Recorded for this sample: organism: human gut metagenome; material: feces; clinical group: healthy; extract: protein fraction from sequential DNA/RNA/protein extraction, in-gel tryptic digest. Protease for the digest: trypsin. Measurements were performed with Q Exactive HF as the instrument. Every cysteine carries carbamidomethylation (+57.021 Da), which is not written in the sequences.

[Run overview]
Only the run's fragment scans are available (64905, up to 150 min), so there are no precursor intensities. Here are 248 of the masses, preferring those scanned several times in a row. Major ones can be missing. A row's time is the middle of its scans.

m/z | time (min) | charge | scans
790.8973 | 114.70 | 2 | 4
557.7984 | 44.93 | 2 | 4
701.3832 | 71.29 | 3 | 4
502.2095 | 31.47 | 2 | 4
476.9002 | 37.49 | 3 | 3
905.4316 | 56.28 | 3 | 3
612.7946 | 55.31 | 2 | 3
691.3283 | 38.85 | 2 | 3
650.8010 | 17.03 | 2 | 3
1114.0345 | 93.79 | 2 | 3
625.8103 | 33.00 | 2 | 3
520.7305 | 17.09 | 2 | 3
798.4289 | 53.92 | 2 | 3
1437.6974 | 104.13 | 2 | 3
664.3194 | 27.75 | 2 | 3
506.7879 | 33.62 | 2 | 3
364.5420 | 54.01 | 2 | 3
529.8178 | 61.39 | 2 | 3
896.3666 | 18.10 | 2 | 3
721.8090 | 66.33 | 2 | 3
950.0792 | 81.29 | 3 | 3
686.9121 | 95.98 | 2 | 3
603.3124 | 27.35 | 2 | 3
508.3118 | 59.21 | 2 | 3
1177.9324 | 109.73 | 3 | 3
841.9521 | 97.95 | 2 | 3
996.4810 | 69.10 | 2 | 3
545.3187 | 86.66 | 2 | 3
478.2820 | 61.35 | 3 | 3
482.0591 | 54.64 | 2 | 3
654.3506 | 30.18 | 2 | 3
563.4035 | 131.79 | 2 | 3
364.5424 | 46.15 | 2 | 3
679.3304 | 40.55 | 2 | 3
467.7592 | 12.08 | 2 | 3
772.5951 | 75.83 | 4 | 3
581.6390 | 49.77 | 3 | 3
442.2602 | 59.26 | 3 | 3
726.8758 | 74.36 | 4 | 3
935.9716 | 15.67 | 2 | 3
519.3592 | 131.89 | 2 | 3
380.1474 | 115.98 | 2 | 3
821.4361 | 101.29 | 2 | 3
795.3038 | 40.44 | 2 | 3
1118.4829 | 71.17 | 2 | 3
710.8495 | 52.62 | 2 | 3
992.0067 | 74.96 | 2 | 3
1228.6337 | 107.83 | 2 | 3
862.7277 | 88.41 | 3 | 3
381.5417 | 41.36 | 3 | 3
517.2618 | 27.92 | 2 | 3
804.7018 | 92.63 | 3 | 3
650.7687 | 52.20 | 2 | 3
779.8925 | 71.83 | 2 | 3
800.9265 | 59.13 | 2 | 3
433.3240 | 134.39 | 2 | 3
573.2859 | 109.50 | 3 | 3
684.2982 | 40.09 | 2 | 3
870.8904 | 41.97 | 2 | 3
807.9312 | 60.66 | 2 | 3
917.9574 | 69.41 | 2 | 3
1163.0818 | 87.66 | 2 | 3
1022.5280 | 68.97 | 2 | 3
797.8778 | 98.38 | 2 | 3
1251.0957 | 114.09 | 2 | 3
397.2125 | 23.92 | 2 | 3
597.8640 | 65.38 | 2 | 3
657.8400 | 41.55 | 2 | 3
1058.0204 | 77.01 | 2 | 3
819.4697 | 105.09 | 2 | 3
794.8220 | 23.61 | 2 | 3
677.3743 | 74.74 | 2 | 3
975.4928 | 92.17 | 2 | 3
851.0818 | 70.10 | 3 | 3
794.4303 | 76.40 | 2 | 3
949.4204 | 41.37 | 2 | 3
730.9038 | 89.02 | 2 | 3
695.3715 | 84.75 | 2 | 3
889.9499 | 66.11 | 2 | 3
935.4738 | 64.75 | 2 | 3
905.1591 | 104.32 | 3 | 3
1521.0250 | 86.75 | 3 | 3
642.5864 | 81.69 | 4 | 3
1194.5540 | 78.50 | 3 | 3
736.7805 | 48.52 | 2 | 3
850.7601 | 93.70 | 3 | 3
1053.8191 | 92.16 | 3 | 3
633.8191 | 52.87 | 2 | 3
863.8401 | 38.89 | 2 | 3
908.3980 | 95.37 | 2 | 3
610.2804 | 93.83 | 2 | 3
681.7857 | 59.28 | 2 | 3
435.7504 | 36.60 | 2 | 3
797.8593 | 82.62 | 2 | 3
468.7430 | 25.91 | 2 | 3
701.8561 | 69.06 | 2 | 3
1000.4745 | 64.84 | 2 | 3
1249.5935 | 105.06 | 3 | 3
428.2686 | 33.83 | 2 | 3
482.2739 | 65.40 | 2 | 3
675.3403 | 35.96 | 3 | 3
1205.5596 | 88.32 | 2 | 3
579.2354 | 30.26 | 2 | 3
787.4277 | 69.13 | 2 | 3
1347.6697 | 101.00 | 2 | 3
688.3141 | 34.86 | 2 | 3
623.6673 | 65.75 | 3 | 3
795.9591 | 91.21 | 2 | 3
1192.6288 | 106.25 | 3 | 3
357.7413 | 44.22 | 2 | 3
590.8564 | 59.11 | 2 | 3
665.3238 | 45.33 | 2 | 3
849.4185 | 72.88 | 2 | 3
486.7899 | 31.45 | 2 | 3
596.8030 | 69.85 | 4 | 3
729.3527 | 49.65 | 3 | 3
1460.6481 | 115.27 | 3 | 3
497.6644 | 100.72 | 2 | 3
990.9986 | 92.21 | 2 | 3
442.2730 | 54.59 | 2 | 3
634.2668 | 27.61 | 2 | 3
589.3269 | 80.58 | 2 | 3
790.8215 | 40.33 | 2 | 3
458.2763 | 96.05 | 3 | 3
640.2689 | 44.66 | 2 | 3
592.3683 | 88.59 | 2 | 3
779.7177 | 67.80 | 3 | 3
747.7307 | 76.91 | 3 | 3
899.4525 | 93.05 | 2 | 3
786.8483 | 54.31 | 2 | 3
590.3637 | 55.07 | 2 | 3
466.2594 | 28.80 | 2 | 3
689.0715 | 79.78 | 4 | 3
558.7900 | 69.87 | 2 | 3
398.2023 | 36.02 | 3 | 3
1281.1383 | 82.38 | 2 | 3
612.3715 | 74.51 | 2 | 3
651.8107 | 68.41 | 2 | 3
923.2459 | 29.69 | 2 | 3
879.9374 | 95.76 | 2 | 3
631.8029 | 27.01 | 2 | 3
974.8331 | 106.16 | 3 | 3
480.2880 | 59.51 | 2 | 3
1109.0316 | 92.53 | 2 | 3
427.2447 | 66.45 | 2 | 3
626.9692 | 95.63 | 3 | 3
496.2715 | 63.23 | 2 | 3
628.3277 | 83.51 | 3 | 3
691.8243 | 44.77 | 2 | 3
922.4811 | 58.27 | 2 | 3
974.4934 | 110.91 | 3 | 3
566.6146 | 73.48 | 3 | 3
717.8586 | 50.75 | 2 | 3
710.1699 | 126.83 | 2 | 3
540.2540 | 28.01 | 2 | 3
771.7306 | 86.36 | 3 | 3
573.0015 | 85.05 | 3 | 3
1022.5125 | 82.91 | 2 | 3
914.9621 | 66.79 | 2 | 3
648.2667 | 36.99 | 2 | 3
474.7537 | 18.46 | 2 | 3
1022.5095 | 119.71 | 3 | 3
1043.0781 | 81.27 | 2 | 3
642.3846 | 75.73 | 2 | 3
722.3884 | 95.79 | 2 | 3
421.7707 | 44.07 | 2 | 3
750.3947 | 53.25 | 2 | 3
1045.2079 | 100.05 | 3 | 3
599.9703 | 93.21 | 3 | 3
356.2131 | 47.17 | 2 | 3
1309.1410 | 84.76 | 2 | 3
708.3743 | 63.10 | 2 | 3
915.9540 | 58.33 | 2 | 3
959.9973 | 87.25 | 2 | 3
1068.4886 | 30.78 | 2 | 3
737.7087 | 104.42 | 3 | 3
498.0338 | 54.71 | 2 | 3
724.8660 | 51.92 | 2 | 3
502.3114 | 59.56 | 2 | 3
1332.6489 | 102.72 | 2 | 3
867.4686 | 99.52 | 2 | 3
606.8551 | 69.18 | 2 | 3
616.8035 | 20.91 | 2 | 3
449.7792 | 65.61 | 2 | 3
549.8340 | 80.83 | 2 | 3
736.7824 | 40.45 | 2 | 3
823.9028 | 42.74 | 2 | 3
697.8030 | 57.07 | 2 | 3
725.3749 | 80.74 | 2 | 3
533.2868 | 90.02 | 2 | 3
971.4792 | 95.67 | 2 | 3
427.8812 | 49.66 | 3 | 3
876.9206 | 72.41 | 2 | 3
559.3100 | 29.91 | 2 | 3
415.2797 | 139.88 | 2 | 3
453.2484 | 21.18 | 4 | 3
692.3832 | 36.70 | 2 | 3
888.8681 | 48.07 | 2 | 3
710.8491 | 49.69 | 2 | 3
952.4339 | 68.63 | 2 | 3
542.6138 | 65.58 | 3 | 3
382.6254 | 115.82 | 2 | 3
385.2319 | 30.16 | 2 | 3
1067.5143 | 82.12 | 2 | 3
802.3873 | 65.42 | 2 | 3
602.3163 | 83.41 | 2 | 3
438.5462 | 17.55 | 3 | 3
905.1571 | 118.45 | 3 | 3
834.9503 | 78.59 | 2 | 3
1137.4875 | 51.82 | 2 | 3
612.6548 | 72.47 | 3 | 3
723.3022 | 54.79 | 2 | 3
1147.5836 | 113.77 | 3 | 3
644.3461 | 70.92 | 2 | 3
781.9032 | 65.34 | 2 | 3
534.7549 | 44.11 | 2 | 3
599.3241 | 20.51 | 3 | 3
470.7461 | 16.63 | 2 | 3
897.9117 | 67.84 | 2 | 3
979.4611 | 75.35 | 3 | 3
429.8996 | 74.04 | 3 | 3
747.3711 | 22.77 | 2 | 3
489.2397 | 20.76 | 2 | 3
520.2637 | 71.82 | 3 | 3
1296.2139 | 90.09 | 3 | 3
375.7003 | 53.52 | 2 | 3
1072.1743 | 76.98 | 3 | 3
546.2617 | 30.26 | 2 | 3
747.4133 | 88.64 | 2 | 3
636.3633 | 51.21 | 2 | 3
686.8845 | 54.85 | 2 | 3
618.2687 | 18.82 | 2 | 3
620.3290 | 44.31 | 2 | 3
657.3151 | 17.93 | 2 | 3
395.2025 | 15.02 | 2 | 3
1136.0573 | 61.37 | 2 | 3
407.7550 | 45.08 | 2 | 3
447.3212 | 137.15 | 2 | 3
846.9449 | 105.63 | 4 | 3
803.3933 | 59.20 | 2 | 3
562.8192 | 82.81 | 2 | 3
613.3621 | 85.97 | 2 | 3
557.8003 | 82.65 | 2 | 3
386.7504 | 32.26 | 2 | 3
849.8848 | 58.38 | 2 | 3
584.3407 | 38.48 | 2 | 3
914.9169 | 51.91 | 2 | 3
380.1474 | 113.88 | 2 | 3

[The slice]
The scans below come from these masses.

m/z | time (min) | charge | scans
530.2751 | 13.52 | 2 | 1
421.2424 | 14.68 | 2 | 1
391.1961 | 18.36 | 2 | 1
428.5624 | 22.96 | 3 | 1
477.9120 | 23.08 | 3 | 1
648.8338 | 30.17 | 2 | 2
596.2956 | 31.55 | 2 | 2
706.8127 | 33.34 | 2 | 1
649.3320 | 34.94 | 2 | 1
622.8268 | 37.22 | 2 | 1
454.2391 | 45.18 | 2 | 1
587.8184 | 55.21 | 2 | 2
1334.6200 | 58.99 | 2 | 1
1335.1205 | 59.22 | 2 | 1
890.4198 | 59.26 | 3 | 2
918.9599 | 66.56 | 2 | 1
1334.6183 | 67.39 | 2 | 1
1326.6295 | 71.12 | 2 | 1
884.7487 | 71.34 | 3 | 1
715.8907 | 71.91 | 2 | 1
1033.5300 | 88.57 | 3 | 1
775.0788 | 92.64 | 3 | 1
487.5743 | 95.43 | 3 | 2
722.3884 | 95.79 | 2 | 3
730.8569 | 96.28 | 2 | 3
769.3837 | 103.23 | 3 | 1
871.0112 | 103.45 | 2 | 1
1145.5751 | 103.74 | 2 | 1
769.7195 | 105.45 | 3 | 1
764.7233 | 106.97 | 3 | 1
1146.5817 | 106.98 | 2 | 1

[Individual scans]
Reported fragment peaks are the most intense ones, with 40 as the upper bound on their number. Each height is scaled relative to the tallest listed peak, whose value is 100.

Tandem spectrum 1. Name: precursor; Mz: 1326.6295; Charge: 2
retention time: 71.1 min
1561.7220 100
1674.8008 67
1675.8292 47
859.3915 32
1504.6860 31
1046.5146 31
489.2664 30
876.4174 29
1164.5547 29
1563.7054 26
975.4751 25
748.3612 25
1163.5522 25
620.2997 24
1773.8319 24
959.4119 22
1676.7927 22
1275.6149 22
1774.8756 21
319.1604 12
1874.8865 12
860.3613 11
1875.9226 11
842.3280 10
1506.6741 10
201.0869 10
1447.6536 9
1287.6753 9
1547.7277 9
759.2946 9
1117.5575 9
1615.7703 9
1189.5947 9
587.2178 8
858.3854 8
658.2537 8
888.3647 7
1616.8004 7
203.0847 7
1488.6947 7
Proposed sequence: AMAESDATTVIGGGDSAAAVQQMGLGDK as its M+1 isotope - 90%
Assigned peaks:
- internal AE, 201.0869
- b_2+, 203.0847
- y_3+, 319.1604
- y_5+, 489.2664
- b_6-H2O+, 587.2178
- y_6+, 620.2997
- b_7-H2O+, 658.2537
- y_7+, 748.3612
- b_8-H2O+, 759.2946
- y_8-NH3+, 859.3915
- b_9-H2O+, 860.3613
- y_8+, 876.4174
- b_10-H2O+, 959.4119
- y_9+, 975.4751
- y_10+, 1046.5146
- y_11+, 1117.5575
- y_13+, 1275.6149
- y_15+, 1447.6536
- y_16+, 1504.6860
- y_17+, 1561.7220
- y_18+, 1674.8008
- y_19+, 1773.8319
- y_20+, 1874.8865

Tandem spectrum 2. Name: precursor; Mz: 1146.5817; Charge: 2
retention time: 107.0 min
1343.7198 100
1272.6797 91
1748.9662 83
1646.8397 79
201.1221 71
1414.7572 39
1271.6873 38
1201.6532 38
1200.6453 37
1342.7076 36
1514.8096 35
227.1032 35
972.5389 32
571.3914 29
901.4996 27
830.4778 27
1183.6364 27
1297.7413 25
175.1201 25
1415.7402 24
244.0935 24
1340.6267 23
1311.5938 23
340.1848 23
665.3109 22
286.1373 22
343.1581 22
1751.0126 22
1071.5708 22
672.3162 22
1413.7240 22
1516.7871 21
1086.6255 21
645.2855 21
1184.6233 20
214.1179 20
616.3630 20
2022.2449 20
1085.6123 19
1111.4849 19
Proposed sequence: GIDMEVMTAAADLAAGSDAVILR as its M+2 isotope - 99%
Assigned peaks:
- y_1+, 175.1201
- internal AAA, 214.1179
- b_3+, 286.1373
- y_5+, 571.3914
- b_6+, 645.2855
- y_8+, 830.4778
- y_9+, 901.4996
- y_10+, 972.5389
- y_11+, 1085.6123
- y_12-NH3+, 1183.6364
- y_12+, 1200.6453
- y_12+ 13C, 1201.6532
- y_13+, 1271.6873
- y_13+ 13C, 1272.6797
- y_14+, 1342.7076
- y_14+ 13C, 1343.7198
- y_16+, 1514.8096

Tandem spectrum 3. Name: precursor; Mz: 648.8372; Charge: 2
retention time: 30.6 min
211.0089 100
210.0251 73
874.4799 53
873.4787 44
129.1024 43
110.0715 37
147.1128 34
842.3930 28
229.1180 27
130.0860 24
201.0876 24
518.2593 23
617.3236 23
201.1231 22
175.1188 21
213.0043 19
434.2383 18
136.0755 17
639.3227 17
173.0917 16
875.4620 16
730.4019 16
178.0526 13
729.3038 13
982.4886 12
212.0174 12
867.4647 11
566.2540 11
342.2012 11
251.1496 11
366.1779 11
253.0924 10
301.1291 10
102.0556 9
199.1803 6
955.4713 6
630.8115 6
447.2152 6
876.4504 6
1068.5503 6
Proposed sequence: EAIDHLVANGEK as its M+1 isotope - 90%
Assigned peaks:
- a_1+, 102.0556
- H immonium, 110.0715
- y_1-H2O+, 129.1024
- y_1-NH3+, 130.0860
- y_1+, 147.1128
- a_2+, 173.0917
- b_2+, 201.0876
- internal IDH, 366.1779
- y_8++, 434.2383
- y_4+, 447.2152
- y_5+, 518.2593
- b_5+, 566.2540
- y_6+, 617.3236
- precursor-H2O++, 639.3227
- y_7+, 730.4019
- y_8+, 867.4647
- y_9+, 982.4886

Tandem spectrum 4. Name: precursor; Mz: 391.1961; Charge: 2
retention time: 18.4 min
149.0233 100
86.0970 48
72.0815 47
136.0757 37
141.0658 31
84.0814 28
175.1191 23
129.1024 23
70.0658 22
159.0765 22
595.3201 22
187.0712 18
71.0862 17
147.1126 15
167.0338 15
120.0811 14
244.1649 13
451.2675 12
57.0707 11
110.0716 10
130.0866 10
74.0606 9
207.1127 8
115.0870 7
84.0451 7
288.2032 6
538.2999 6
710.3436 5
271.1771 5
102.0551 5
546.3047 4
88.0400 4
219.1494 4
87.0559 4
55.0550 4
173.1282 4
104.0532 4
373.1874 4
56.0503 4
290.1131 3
Proposed sequence: ADGSYIR - 99%
Assigned peaks:
- L/I immonium, 86.0970
- D immonium, 88.0400
- Y immonium, 136.0757
- a_2+, 159.0765
- y_1+, 175.1191
- b_2+, 187.0712
- y_2-NH3+, 271.1771
- y_2+, 288.2032
- y_3+, 451.2675
- y_4+, 538.2999
- y_5+, 595.3201
- y_6+, 710.3436

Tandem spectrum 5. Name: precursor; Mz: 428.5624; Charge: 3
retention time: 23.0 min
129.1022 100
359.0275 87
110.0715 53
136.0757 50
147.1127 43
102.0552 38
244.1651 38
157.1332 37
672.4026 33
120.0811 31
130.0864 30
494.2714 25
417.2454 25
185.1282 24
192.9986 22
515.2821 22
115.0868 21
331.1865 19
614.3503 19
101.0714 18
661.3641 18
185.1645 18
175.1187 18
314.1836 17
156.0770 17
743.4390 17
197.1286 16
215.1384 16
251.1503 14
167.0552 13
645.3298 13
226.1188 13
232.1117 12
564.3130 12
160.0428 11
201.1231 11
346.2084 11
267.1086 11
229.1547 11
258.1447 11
Proposed sequence: DKLHEPFAAQK - 99%
Assigned peaks:
- Q immonium, 101.0714
- E immonium, 102.0552
- H immonium, 110.0715
- F immonium, 120.0811
- y_1-H2O+, 129.1022
- y_1-NH3+, 130.0864
- y_1+, 147.1127
- b_2-H2O+, 226.1188
- y_2-NH3+, 258.1447
- y_6++, 331.1865
- y_3+, 346.2084
- y_4+, 417.2454
- b_4+, 494.2714
- y_5+, 564.3130
- y_6+, 661.3641

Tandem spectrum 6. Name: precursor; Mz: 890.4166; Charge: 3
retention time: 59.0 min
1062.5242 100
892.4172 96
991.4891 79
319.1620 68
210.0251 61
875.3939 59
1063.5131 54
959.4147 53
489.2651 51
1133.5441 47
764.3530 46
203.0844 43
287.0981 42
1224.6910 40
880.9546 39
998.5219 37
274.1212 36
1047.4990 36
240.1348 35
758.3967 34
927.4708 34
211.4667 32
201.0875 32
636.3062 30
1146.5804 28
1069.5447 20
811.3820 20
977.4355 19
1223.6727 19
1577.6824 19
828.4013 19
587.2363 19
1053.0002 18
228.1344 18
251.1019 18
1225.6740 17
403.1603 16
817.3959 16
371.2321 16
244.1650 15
Proposed sequence: AMAESDATTVIGGGDSAAAVQQM(ox)GLGDK as its M+2 isotope - 90%
Assigned peaks:
- internal AE, 201.0875
- b_2+, 203.0844
- internal VQ, 228.1344
- b_3+, 274.1212
- internal GGGD, 287.0981
- y_3+, 319.1620
- b_4+, 403.1603
- y_5+, 489.2651
- y_6+, 636.3062
- y_7+, 764.3530
- y_8-NH3+, 875.3939
- y_8+, 892.4172
- b_10-H2O+, 959.4147
- b_10+, 977.4355
- y_9+, 991.4891
- y_10-CH4SO+, 998.5219
- y_10+, 1062.5242
- y_11+, 1133.5441

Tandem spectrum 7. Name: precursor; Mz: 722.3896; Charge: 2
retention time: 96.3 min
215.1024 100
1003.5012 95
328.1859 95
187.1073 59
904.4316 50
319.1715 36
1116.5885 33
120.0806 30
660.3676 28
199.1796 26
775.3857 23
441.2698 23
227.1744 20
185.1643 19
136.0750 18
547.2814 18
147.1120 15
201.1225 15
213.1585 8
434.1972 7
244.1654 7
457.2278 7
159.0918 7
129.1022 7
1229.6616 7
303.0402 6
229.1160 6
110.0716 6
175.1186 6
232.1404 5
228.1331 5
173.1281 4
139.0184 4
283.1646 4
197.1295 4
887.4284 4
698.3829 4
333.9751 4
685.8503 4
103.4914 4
Proposed sequence: DVLIVEDIIDSGR - 99%
Assigned peaks:
- y_1+, 175.1186
- internal VL-CO, 185.1643
- a_2+, 187.1073
- internal LI-CO, 199.1796
- internal VE-CO, 201.1225
- internal VL, 213.1585
- b_2+, 215.1024
- internal LI, 227.1744
- internal VE, 229.1160
- y_2+, 232.1404
- y_3+, 319.1715
- b_3+, 328.1859
- y_4+, 434.1972
- b_4+, 441.2698
- internal IVED, 457.2278
- y_5+, 547.2814
- y_6+, 660.3676
- y_7+, 775.3857
- y_8+, 904.4316
- y_9+, 1003.5012
- y_10+, 1116.5885
- y_11+, 1229.6616

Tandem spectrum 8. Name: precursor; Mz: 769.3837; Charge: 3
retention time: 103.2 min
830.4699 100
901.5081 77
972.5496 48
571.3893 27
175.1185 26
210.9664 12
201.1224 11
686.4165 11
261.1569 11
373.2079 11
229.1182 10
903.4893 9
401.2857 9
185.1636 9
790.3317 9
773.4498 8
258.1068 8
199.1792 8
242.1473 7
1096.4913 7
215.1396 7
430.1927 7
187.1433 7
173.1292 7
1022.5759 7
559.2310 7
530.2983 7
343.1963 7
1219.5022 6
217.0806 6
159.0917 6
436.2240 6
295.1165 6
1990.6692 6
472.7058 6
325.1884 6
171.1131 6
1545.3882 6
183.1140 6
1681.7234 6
Proposed sequence: GIDMEVM(ox)TAAADLAAGSDAVILR - 50% or GIDM(ox)EVMTAAADLAAGSDAVILR - 40%
Assigned peaks for the first candidate:
- b_2+, 171.1131
- y_1+, 175.1185
- internal ID-CO, 201.1224
- internal ID, 229.1182
- internal AAD, 258.1068
- y_3+, 401.2857
- y_5+, 571.3893
- y_6+, 686.4165
- y_7+, 773.4498
- y_8+, 830.4699
- y_9+, 901.5081
- y_10+, 972.5496

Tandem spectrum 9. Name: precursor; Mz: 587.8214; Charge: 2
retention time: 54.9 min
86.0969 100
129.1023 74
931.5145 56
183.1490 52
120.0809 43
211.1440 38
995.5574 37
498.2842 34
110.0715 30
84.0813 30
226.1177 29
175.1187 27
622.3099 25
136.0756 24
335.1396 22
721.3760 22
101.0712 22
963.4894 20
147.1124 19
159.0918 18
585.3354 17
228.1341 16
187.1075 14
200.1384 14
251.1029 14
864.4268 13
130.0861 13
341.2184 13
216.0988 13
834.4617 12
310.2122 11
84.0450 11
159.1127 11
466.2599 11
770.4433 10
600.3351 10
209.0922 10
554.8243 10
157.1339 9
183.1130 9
Proposed sequence: DKPLVWFNR - 90%
Assigned peaks:
- K-NH3 immonium, 84.0813
- L/I immonium, 86.0969
- F immonium, 120.0809
- W immonium, 159.0918
- y_1+, 175.1187
- b_2-H2O+, 226.1177
- internal PLV, 310.2122
- y_7++, 466.2599
- y_4+, 622.3099
- y_5+, 721.3760
- y_6+, 834.4617
- y_7+, 931.5145

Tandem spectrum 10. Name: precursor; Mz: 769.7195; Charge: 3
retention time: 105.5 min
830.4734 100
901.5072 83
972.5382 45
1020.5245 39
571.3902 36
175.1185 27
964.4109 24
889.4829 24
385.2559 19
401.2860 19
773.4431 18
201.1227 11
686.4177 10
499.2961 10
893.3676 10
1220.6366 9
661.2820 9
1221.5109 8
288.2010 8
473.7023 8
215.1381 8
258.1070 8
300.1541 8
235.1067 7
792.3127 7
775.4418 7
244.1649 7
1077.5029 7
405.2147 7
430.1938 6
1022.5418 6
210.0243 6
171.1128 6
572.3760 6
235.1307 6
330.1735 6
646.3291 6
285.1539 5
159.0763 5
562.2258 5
Proposed sequence: GIDM(ox)EVMTAAADLAAGSDAVILR as its M+1 isotope - 98%
Assigned peaks:
- b_2+, 171.1128
- y_1+, 175.1185
- internal AAD, 258.1070
- y_2+, 288.2010
- internal ADL, 300.1541
- y_3+, 401.2860
- b_5+, 562.2258
- y_5+, 571.3902
- b_6+, 661.2820
- y_6+, 686.4177
- y_7+, 773.4431
- b_7+, 792.3127
- y_8+, 830.4734
- b_8+, 893.3676
- y_9+, 901.5072
- b_9+, 964.4109
- y_10+, 972.5382
- b_12+, 1221.5109

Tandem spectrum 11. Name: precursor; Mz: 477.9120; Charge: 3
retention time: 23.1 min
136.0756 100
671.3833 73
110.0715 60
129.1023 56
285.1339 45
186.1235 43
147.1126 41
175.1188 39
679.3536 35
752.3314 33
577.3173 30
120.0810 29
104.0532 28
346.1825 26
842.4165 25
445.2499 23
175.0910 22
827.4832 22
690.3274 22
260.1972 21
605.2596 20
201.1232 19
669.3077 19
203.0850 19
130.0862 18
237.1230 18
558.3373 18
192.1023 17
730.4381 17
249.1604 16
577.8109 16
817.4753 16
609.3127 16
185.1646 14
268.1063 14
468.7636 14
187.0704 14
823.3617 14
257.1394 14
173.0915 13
Proposed sequence: RGDM(ox)NSPVLVGGGR as its M+1 isotope - 70%
Assigned peaks:
- M immonium, 104.0532
- y_1+, 175.1188
- y_4+, 346.1825
- y_5+, 445.2499
- y_6+, 558.3373
- y_12++, 609.3127

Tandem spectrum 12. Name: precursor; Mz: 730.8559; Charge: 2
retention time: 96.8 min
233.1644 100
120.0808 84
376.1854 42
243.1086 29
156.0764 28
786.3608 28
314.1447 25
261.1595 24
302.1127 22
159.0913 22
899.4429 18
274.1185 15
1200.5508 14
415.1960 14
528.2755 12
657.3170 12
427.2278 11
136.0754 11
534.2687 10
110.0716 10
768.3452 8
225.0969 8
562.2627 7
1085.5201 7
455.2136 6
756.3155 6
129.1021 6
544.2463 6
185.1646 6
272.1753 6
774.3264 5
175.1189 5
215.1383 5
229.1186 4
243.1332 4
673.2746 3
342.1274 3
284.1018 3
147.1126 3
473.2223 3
Proposed sequence: FIDWIEETIASH - 99%
Assigned peaks:
- H immonium, 110.0716
- F immonium, 120.0808
- y_1+, 156.0764
- W immonium, 159.0913
- internal TI, 215.1383
- y_2-H2O+, 225.0969
- internal ID, 229.1186
- a_2+, 233.1644
- y_2+, 243.1086
- internal IE, 243.1332
- b_2+, 261.1595
- internal DW-CO, 274.1185
- internal DW, 302.1127
- y_3+, 314.1447
- b_3+, 376.1854
- internal IDW, 415.1960
- y_4+, 427.2278
- internal IEET, 473.2223
- y_5+, 528.2755
- a_4+, 534.2687
- b_4+, 562.2627
- y_6+, 657.3170
- y_7-H2O+, 768.3452
- y_7+, 786.3608
- y_8+, 899.4429
- y_9+, 1085.5201
- y_10+, 1200.5508

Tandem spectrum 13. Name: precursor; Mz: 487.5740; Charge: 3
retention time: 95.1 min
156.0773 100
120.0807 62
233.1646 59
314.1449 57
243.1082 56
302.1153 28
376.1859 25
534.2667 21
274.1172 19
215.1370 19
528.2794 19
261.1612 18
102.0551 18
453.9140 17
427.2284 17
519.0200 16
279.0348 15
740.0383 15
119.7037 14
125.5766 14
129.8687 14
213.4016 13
The same neutral mass as scan 12, in a different charge state, but 2 min earlier. Shared peaks include that scan's b_2+, b_3+, y_1+, y_2+, y_3+, y_4+ and y_5+.
Proposed sequence: FIDWIEETIASH - 99%
Assigned peaks:
- E immonium, 102.0551
- F immonium, 120.0807
- y_1+, 156.0773
- internal TI, 215.1370
- a_2+, 233.1646
- y_2+, 243.1082
- b_2+, 261.1612
- internal DW-CO, 274.1172
- internal DW, 302.1153
- y_3+, 314.1449
- b_3+, 376.1859
- y_4+, 427.2284
- y_5+, 528.2794

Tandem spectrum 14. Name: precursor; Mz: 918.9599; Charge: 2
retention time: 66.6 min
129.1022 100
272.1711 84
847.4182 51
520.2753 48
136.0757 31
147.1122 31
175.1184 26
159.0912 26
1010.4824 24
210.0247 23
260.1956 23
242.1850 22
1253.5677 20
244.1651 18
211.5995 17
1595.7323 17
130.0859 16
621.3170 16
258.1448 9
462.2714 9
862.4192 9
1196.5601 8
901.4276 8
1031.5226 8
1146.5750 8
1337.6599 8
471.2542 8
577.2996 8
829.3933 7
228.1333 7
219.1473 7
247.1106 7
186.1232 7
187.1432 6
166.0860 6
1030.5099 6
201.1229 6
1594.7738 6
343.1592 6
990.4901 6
Proposed sequence: IKNDLGWYPETPFEK - 99%
Assigned peaks:
- y_1-H2O+, 129.1022
- y_1-NH3+, 130.0859
- Y immonium, 136.0757
- y_1+, 147.1122
- W immonium, 159.0912
- b_2+, 242.1850
- y_2-H2O+, 258.1448
- internal NDL, 343.1592
- b_4+, 471.2542
- y_4+, 520.2753
- y_5+, 621.3170
- y_7+, 847.4182
- y_14++, 862.4192
- b_8+, 990.4901
- y_8+, 1010.4824
- y_9+, 1196.5601
- y_10+, 1253.5677
- y_13+, 1595.7323

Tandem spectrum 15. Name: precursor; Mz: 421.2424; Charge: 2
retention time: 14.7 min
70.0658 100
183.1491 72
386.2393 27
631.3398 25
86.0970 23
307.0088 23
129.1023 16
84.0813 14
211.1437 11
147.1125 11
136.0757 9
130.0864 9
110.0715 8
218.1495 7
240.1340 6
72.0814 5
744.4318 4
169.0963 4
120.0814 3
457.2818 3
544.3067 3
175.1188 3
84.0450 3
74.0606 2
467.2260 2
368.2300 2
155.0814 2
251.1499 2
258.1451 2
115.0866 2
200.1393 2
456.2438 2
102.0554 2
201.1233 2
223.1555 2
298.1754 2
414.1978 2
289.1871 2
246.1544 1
Proposed sequence: PISSAPAAK - 99%
Assigned peaks:
- P immonium, 70.0658
- K-NH3 immonium, 84.0813
- L/I immonium, 86.0970
- y_1-H2O+, 129.1023
- y_1-NH3+, 130.0864
- y_1+, 147.1125
- internal AP, 169.0963
- a_2+, 183.1491
- y_2-H2O+, 200.1393
- y_2-NH3+, 201.1233
- b_2+, 211.1437
- y_2+, 218.1495
- internal APA, 240.1340
- y_3+, 289.1871
- b_3+, 298.1754
- y_4-H2O+, 368.2300
- y_4+, 386.2393
- b_5+, 456.2438
- y_6+, 544.3067
- y_7+, 631.3398

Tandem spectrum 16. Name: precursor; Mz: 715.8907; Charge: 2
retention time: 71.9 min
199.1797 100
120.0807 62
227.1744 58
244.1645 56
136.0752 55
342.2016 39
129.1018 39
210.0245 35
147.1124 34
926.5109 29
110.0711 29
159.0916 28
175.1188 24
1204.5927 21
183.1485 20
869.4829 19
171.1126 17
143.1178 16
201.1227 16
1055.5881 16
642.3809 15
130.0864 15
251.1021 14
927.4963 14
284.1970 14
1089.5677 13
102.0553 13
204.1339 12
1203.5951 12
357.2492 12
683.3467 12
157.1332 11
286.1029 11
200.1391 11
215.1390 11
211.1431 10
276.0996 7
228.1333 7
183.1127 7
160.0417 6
Proposed sequence: LLDYGPNGMLLPK - 99%
Assigned peaks:
- y_1-H2O+, 129.1018
- y_1-NH3+, 130.0864
- Y immonium, 136.0752
- y_1+, 147.1124
- internal LP-CO, 183.1485
- a_2+, 199.1797
- internal LP, 211.1431
- b_2+, 227.1744
- y_2+, 244.1645
- b_3+, 342.2016
- y_3+, 357.2492
- y_8+, 869.4829
- y_9+, 926.5109
- y_10+, 1089.5677
- y_11+, 1204.5927

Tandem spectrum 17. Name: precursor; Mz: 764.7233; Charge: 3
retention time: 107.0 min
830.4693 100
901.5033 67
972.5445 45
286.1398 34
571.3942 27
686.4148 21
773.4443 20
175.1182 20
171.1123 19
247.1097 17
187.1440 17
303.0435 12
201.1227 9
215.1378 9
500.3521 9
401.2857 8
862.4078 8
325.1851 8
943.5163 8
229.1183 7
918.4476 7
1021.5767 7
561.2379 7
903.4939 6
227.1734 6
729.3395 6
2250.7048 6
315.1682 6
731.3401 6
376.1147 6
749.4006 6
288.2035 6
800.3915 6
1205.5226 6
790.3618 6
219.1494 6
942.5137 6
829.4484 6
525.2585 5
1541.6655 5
Proposed sequence: GIDMEVMTAAADLAAGSDAVILR as its M+2 isotope - 99%
Assigned peaks:
- b_2+, 171.1123
- y_1+, 175.1182
- internal ID-CO, 201.1227
- internal IL, 227.1734
- internal ID, 229.1183
- b_3+, 286.1398
- y_2+, 288.2035
- internal DME, 376.1147
- y_3+, 401.2857
- y_4+, 500.3521
- y_5+, 571.3942
- y_6+, 686.4148
- y_16-NH3++, 749.4006
- y_7+, 773.4443
- y_8+, 830.4693
- y_9+, 901.5033
- y_10+, 972.5445
- b_12+, 1205.5226

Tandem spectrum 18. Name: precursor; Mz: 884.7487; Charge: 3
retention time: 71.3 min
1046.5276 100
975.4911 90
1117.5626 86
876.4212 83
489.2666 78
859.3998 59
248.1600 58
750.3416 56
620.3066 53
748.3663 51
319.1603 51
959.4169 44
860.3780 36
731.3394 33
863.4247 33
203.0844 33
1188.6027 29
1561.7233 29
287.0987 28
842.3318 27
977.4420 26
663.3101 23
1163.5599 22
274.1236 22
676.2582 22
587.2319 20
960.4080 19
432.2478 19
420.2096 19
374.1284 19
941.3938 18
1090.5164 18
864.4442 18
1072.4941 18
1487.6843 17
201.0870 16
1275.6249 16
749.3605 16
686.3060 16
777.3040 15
Proposed sequence: AMAESDATTVIGGGDSAAAVQQMGLGDK as its M+1 isotope - 99%
Assigned peaks:
- internal AE, 201.0870
- b_2+, 203.0844
- b_3+, 274.1236
- internal GGGD, 287.0987
- y_3+, 319.1603
- y_4+, 432.2478
- y_5+, 489.2666
- y_6+, 620.3066
- b_7+, 676.2582
- y_7-NH3+, 731.3394
- y_7+, 748.3663
- b_8+, 777.3040
- y_8-NH3+, 859.3998
- y_8+, 876.4212
- b_10-H2O+, 959.4169
- y_9+, 975.4911
- y_10+, 1046.5276
- b_11-H2O+, 1072.4941
- b_11+, 1090.5164
- y_11+, 1117.5626
- y_12+, 1188.6027
- y_13+, 1275.6249
- y_16-NH3+, 1487.6843
- y_17+, 1561.7233

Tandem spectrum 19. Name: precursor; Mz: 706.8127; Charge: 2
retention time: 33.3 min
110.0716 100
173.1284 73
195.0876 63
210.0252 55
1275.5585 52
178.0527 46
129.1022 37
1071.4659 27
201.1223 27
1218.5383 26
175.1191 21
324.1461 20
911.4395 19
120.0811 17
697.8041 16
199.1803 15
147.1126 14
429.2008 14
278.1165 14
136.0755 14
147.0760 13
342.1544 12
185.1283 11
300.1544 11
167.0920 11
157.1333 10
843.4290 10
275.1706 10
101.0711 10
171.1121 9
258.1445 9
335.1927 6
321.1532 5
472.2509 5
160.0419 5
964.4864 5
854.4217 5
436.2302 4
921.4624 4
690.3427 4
Proposed sequence: HGFCGACATIYR - 99%
Assigned peaks:
- H immonium, 110.0716
- F immonium, 120.0811
- Y immonium, 136.0755
- a_2+, 167.0920
- y_1+, 175.1191
- b_2+, 195.0876
- y_2-NH3+, 321.1532
- b_3-H2O+, 324.1461
- b_3+, 342.1544
- precursor-H2O++, 697.8041
- y_7+, 854.4217
- y_8+, 911.4395
- y_9+, 1071.4659
- y_10+, 1218.5383
- y_11+, 1275.5585

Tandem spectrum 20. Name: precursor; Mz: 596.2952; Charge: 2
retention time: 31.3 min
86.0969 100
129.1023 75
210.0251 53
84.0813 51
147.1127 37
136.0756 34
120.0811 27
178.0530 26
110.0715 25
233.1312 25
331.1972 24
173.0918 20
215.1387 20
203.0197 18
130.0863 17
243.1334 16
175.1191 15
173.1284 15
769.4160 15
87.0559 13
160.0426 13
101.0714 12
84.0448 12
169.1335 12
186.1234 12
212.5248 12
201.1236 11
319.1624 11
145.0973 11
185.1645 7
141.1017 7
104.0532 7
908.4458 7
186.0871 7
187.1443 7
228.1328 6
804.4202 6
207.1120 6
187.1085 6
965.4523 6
Proposed sequence: MLQNVQM(ox)PSK - 45% or M(ox)LQNVQMPSK - 15%
Assigned peaks for the first candidate:
- Q-NH3 immonium, 84.0448
- K-NH3 immonium, 84.0813
- L/I immonium, 86.0969
- N immonium, 87.0559
- Q immonium, 101.0714
- M immonium, 104.0532
- y_1-H2O+, 129.1023
- y_1-NH3+, 130.0863
- y_1+, 147.1127
- y_3+, 331.1972

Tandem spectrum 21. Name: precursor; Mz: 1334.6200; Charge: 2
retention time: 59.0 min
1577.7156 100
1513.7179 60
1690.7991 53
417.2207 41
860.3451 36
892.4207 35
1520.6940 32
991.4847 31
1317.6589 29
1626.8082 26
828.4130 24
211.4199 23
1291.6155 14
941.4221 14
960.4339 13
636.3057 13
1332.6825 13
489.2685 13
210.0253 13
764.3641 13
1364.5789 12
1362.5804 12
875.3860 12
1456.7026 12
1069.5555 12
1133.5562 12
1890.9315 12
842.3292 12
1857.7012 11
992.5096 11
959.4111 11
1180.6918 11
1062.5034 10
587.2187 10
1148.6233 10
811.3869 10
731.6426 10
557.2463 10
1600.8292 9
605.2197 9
Proposed sequence: AMAESDATTVIGGGDSAAAVQQM(ox)GLGDK as its M+1 isotope - 90%
Assigned peaks:
- y_5+, 489.2685
- b_6-H2O+, 587.2187
- b_6+, 605.2197
- y_6+, 636.3057
- y_7+, 764.3641
- y_8-CH4SO+, 828.4130
- b_9-H2O+, 860.3451
- y_8-NH3+, 875.3860
- y_8+, 892.4207
- b_10-H2O+, 959.4111
- y_9+, 991.4847
- y_11-CH4SO+, 1069.5555
- y_11+, 1133.5562
- y_13+, 1291.6155
- y_16-CH4SO+, 1456.7026
- y_17-CH4SO+, 1513.7179
- y_16+, 1520.6940
- y_17+, 1577.7156
- y_18-CH4SO+, 1626.8082
- y_18+, 1690.7991
- y_20+, 1890.9315

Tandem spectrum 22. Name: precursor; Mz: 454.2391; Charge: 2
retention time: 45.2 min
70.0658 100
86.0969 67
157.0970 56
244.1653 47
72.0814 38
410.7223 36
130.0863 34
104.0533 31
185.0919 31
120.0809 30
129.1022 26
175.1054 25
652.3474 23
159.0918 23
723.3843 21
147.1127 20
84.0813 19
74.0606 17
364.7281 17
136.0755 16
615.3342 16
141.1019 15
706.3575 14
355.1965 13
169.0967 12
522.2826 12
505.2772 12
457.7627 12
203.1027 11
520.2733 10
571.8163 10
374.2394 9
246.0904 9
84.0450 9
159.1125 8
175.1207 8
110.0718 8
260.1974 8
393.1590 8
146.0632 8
Proposed sequence: SPAFMNIK - 99%
Assigned peaks:
- P immonium, 70.0658
- K-NH3 immonium, 84.0813
- L/I immonium, 86.0969
- M immonium, 104.0533
- F immonium, 120.0809
- y_1-H2O+, 129.1022
- y_1-NH3+, 130.0863
- internal PA-CO, 141.1019
- y_1+, 147.1127
- a_2+, 157.0970
- internal PA, 169.0967
- b_2+, 185.0919
- internal MN, 246.0904
- y_2+, 260.1974
- y_3+, 374.2394
- internal FMN, 393.1590
- y_7++, 410.7223
- y_4+, 505.2772
- y_5+, 652.3474
- y_6-NH3+, 706.3575
- y_6+, 723.3843

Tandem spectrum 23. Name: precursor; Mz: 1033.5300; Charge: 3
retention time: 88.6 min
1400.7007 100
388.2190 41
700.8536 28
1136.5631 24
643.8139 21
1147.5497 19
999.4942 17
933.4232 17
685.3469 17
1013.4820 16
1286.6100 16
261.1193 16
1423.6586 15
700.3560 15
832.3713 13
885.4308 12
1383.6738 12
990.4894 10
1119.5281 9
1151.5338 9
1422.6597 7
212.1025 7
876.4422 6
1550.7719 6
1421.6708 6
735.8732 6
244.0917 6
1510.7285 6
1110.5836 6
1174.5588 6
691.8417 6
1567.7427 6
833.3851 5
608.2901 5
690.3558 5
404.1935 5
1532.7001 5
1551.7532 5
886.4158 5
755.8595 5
Proposed sequence: LEQSQVTNVTDALAGAVPGVTLTSNDGAPGSK as its M+1 isotope - 90%
Assigned peaks:
- internal DGA, 244.0917
- y_4+, 388.2190
- y_14-NH3++, 643.8139
- b_6+, 685.3469
- y_15-H2O++, 691.8417
- y_15++, 700.8536
- y_9+, 832.3713
- y_10+, 933.4232
- y_22-H2O++, 990.4894
- b_9+, 999.4942
- y_12+, 1147.5497
- b_12+, 1286.6100
- y_15-NH3+, 1383.6738
- y_15+, 1400.7007
- b_15-NH3+, 1510.7285

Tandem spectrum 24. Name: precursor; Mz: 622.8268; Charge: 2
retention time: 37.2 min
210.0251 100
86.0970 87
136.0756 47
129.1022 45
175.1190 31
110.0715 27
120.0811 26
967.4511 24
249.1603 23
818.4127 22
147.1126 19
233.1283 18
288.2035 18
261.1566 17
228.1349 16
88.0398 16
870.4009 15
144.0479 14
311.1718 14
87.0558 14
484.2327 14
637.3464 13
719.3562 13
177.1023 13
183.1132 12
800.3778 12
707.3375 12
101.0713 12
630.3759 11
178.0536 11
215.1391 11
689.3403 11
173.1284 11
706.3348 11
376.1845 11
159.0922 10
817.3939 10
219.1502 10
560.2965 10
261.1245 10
Proposed sequence: LNTVQEAIDNK - 99%
Assigned peaks:
- L/I immonium, 86.0970
- N immonium, 87.0558
- D immonium, 88.0398
- Q immonium, 101.0713
- y_1-H2O+, 129.1022
- y_1+, 147.1126
- b_2+, 228.1349
- y_2+, 261.1566
- b_3-H2O+, 311.1718
- y_3+, 376.1845
- y_5+, 560.2965
- y_6+, 689.3403
- y_7-NH3+, 800.3778
- y_7+, 817.3939

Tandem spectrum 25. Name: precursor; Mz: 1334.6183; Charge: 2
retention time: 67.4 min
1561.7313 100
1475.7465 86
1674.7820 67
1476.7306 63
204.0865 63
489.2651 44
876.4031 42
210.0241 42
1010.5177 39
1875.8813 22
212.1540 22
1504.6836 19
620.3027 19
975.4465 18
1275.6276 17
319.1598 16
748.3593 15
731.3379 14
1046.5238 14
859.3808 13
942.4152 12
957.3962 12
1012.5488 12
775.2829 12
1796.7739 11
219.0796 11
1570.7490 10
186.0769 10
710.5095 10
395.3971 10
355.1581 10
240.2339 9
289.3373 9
Proposed sequence: AM(ox)AESDATTVIGGGDSAAAVQQMGLGDK as its M+1 isotope - 90%
Assigned peaks:
- b_2+, 219.0796
- y_3+, 319.1598
- b_4-CH4SO+, 355.1581
- y_5+, 489.2651
- y_6+, 620.3027
- y_7-NH3+, 731.3379
- y_7+, 748.3593
- b_8-H2O+, 775.2829
- y_8-NH3+, 859.3808
- y_10+, 1046.5238
- y_13+, 1275.6276
- y_16+, 1504.6836
- y_17+, 1561.7313
- y_18+, 1674.7820

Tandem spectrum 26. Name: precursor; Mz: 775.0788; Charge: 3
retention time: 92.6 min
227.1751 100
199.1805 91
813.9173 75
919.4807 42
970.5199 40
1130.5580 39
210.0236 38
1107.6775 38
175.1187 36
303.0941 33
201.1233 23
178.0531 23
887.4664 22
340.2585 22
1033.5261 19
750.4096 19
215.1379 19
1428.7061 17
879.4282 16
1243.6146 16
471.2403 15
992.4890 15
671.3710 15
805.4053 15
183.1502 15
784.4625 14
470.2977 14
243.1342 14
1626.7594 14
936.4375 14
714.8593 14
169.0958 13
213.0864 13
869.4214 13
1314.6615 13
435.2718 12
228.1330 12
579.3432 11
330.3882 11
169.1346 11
Proposed sequence: ILLLDEPTNALDQHSIDLFR - 99%
Assigned peaks:
- y_1+, 175.1187
- a_2+, 199.1805
- internal SI, 201.1233
- b_2+, 227.1751
- b_3+, 340.2585
- y_3+, 435.2718
- internal LLDE, 471.2403
- y_12++, 714.8593
- y_6+, 750.4096
- y_14-NH3++, 805.4053
- y_14++, 813.9173
- y_15-H2O++, 869.4214
- y_7+, 887.4664
- y_17++, 992.4890
- y_9+, 1130.5580
- y_11+, 1314.6615
- y_12+, 1428.7061

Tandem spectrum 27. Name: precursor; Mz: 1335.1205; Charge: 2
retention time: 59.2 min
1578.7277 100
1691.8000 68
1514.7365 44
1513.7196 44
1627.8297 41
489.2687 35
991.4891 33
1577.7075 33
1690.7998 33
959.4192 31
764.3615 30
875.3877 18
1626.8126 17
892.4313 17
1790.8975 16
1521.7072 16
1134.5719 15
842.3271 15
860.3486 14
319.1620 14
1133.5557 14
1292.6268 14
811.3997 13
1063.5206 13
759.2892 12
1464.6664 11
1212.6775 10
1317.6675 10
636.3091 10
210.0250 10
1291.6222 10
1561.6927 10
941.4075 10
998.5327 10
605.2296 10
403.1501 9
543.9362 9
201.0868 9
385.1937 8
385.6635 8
Proposed sequence: AMAESDATTVIGGGDSAAAVQQM(ox)GLGDK as its M+2 isotope - 90%
Assigned peaks:
- y_3+, 319.1620
- y_5+, 489.2687
- b_6+, 605.2296
- y_6+, 636.3091
- b_8-H2O+, 759.2892
- y_7+, 764.3615
- b_9-H2O+, 860.3486
- y_8-NH3+, 875.3877
- y_8+, 892.4313
- b_10-H2O+, 959.4192
- y_9+, 991.4891
- y_10-CH4SO+, 998.5327
- y_11+, 1133.5557
- y_13+, 1291.6222
- y_13+ 13C, 1292.6268
- y_17-CH4SO+, 1513.7196
- y_17+, 1577.7075
- y_18-CH4SO+, 1626.8126
- y_18-CH4SO+ 13C, 1627.8297
- y_18+, 1690.7998
- y_18+ 13C, 1691.8000

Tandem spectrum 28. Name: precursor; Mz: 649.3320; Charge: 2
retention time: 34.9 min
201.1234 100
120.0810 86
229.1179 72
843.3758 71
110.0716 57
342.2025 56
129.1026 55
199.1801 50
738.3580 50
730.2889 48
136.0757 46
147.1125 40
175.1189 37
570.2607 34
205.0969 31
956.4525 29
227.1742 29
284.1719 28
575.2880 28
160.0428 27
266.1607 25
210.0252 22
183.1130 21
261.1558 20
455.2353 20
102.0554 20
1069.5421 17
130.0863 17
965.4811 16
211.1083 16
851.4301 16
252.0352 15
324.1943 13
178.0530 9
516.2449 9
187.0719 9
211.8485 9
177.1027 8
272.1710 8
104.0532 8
Proposed sequence: EVLIICN(deam)GHNK - 99%
Assigned peaks:
- a_1+, 102.0554
- H immonium, 110.0716
- y_1-H2O+, 129.1026
- y_1-NH3+, 130.0863
- y_1+, 147.1125
- internal LI-CO, 199.1801
- a_2+, 201.1234
- b_2-H2O+, 211.1083
- internal LI, 227.1742
- b_2+, 229.1179
- y_2+, 261.1558
- b_3-H2O+, 324.1943
- b_3+, 342.2025
- y_4+, 455.2353
- y_5+, 570.2607
- y_6+, 730.2889
- y_7+, 843.3758
- y_8+, 956.4525
- y_9+, 1069.5421

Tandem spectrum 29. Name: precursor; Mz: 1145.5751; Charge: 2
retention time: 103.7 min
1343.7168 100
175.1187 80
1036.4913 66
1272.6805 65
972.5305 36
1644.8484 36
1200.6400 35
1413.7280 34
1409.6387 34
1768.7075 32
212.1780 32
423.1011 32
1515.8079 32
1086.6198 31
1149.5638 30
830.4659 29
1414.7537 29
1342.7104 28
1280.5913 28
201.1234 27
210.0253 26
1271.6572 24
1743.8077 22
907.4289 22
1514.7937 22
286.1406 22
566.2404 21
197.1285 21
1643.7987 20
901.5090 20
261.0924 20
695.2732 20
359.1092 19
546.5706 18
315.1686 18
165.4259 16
Proposed sequence: GIDMEVMTAAADLAAGSDAVILR - 90%
Assigned peaks:
- y_1+, 175.1187
- b_3+, 286.1406
- y_8+, 830.4659
- y_9+, 901.5090
- y_10+, 972.5305
- y_12+, 1200.6400
- y_13+, 1271.6572
- y_14+, 1342.7104
- y_15+, 1413.7280
- y_16+, 1514.7937
- y_16+ 13C, 1515.8079
Another precursor seems to contribute: CDM(ox)VDDEEMLELVEMEMR (2+, m/z 1145.46): y_5+ 695.2732, y_7+ 907.4289, y_10+ 1280.5913, y_11+ 1409.6387

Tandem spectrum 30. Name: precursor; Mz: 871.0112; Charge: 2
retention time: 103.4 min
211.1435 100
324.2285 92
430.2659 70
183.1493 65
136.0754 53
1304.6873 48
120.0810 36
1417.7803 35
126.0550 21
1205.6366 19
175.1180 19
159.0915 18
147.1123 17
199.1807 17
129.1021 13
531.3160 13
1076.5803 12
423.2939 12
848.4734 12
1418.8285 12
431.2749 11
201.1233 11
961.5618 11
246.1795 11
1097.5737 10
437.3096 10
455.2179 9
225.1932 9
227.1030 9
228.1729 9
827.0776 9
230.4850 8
Proposed sequence: LPIIVEDLGFLTPSVK - 99%
Assigned peaks:
- F immonium, 120.0810
- y_1-H2O+, 129.1021
- y_1+, 147.1123
- a_2+, 183.1493
- b_2+, 211.1435
- y_2+, 246.1795
- b_3+, 324.2285
- internal PIIV, 423.2939
- y_4+, 430.2659
- b_4+, 437.3096
- y_5+, 531.3160
- y_8+, 848.4734
- y_9+, 961.5618
- y_10+, 1076.5803
- y_11+, 1205.6366
- y_12+, 1304.6873
- y_13+, 1417.7803

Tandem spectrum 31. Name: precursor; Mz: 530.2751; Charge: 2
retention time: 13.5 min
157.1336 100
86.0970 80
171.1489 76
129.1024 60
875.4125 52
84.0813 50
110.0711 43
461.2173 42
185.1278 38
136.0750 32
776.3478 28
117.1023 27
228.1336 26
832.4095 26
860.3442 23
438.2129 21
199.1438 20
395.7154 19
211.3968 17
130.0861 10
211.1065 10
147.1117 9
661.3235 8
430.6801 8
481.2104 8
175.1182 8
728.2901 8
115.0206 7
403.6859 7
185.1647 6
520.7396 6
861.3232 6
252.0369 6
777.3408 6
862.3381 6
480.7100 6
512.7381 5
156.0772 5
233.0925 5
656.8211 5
Proposed sequence: AIVDDRNEK - 70%
Assigned peaks:
- K-NH3 immonium, 84.0813
- L/I immonium, 86.0970
- y_1-H2O+, 129.1024
- y_1-NH3+, 130.0861
- y_1+, 147.1117
- a_2+, 157.1336
- b_2+, 185.1278
- y_7++, 438.2129
- y_5+, 661.3235
- y_6+, 776.3478
- y_7+, 875.4125

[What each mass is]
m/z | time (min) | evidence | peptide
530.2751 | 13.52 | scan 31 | AIVDDRNEK (uncertain)
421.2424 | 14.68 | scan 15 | PISSAPAAK
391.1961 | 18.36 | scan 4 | ADGSYIR
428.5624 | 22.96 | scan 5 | DKLHEPFAAQK
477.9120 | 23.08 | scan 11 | RGDM(ox)NSPVLVGGGR as its M+1 isotope (uncertain)
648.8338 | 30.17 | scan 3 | EAIDHLVANGEK as its M+1 isotope
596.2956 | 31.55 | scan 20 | MLQNVQM(ox)PSK (only a guess)
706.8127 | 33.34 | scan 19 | HGFCGACATIYR
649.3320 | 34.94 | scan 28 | EVLIICN(deam)GHNK
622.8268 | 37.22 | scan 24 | LNTVQEAIDNK
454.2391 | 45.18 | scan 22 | SPAFMNIK
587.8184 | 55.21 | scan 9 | DKPLVWFNR
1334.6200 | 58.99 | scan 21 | AMAESDATTVIGGGDSAAAVQQM(ox)GLGDK as its M+1 isotope
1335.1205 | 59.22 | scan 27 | AMAESDATTVIGGGDSAAAVQQM(ox)GLGDK as its M+2 isotope
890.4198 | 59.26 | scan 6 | AMAESDATTVIGGGDSAAAVQQM(ox)GLGDK as its M+2 isotope
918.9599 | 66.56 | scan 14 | IKNDLGWYPETPFEK
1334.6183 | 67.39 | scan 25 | AM(ox)AESDATTVIGGGDSAAAVQQMGLGDK as its M+1 isotope
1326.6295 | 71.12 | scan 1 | AMAESDATTVIGGGDSAAAVQQMGLGDK as its M+1 isotope
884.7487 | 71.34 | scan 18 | AMAESDATTVIGGGDSAAAVQQMGLGDK as its M+1 isotope
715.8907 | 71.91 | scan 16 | LLDYGPNGMLLPK
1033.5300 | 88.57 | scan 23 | LEQSQVTNVTDALAGAVPGVTLTSNDGAPGSK as its M+1 isotope
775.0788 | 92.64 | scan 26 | ILLLDEPTNALDQHSIDLFR
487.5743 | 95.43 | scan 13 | FIDWIEETIASH
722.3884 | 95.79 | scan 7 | DVLIVEDIIDSGR
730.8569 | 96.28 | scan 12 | FIDWIEETIASH
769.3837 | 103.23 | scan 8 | GIDMEVM(ox)TAAADLAAGSDAVILR (site uncertain)
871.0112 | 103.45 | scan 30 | LPIIVEDLGFLTPSVK
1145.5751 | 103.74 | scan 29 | GIDMEVMTAAADLAAGSDAVILR
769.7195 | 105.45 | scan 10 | GIDM(ox)EVMTAAADLAAGSDAVILR as its M+1 isotope
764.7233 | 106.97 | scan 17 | GIDMEVMTAAADLAAGSDAVILR as its M+2 isotope
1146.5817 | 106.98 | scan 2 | GIDMEVMTAAADLAAGSDAVILR as its M+2 isotope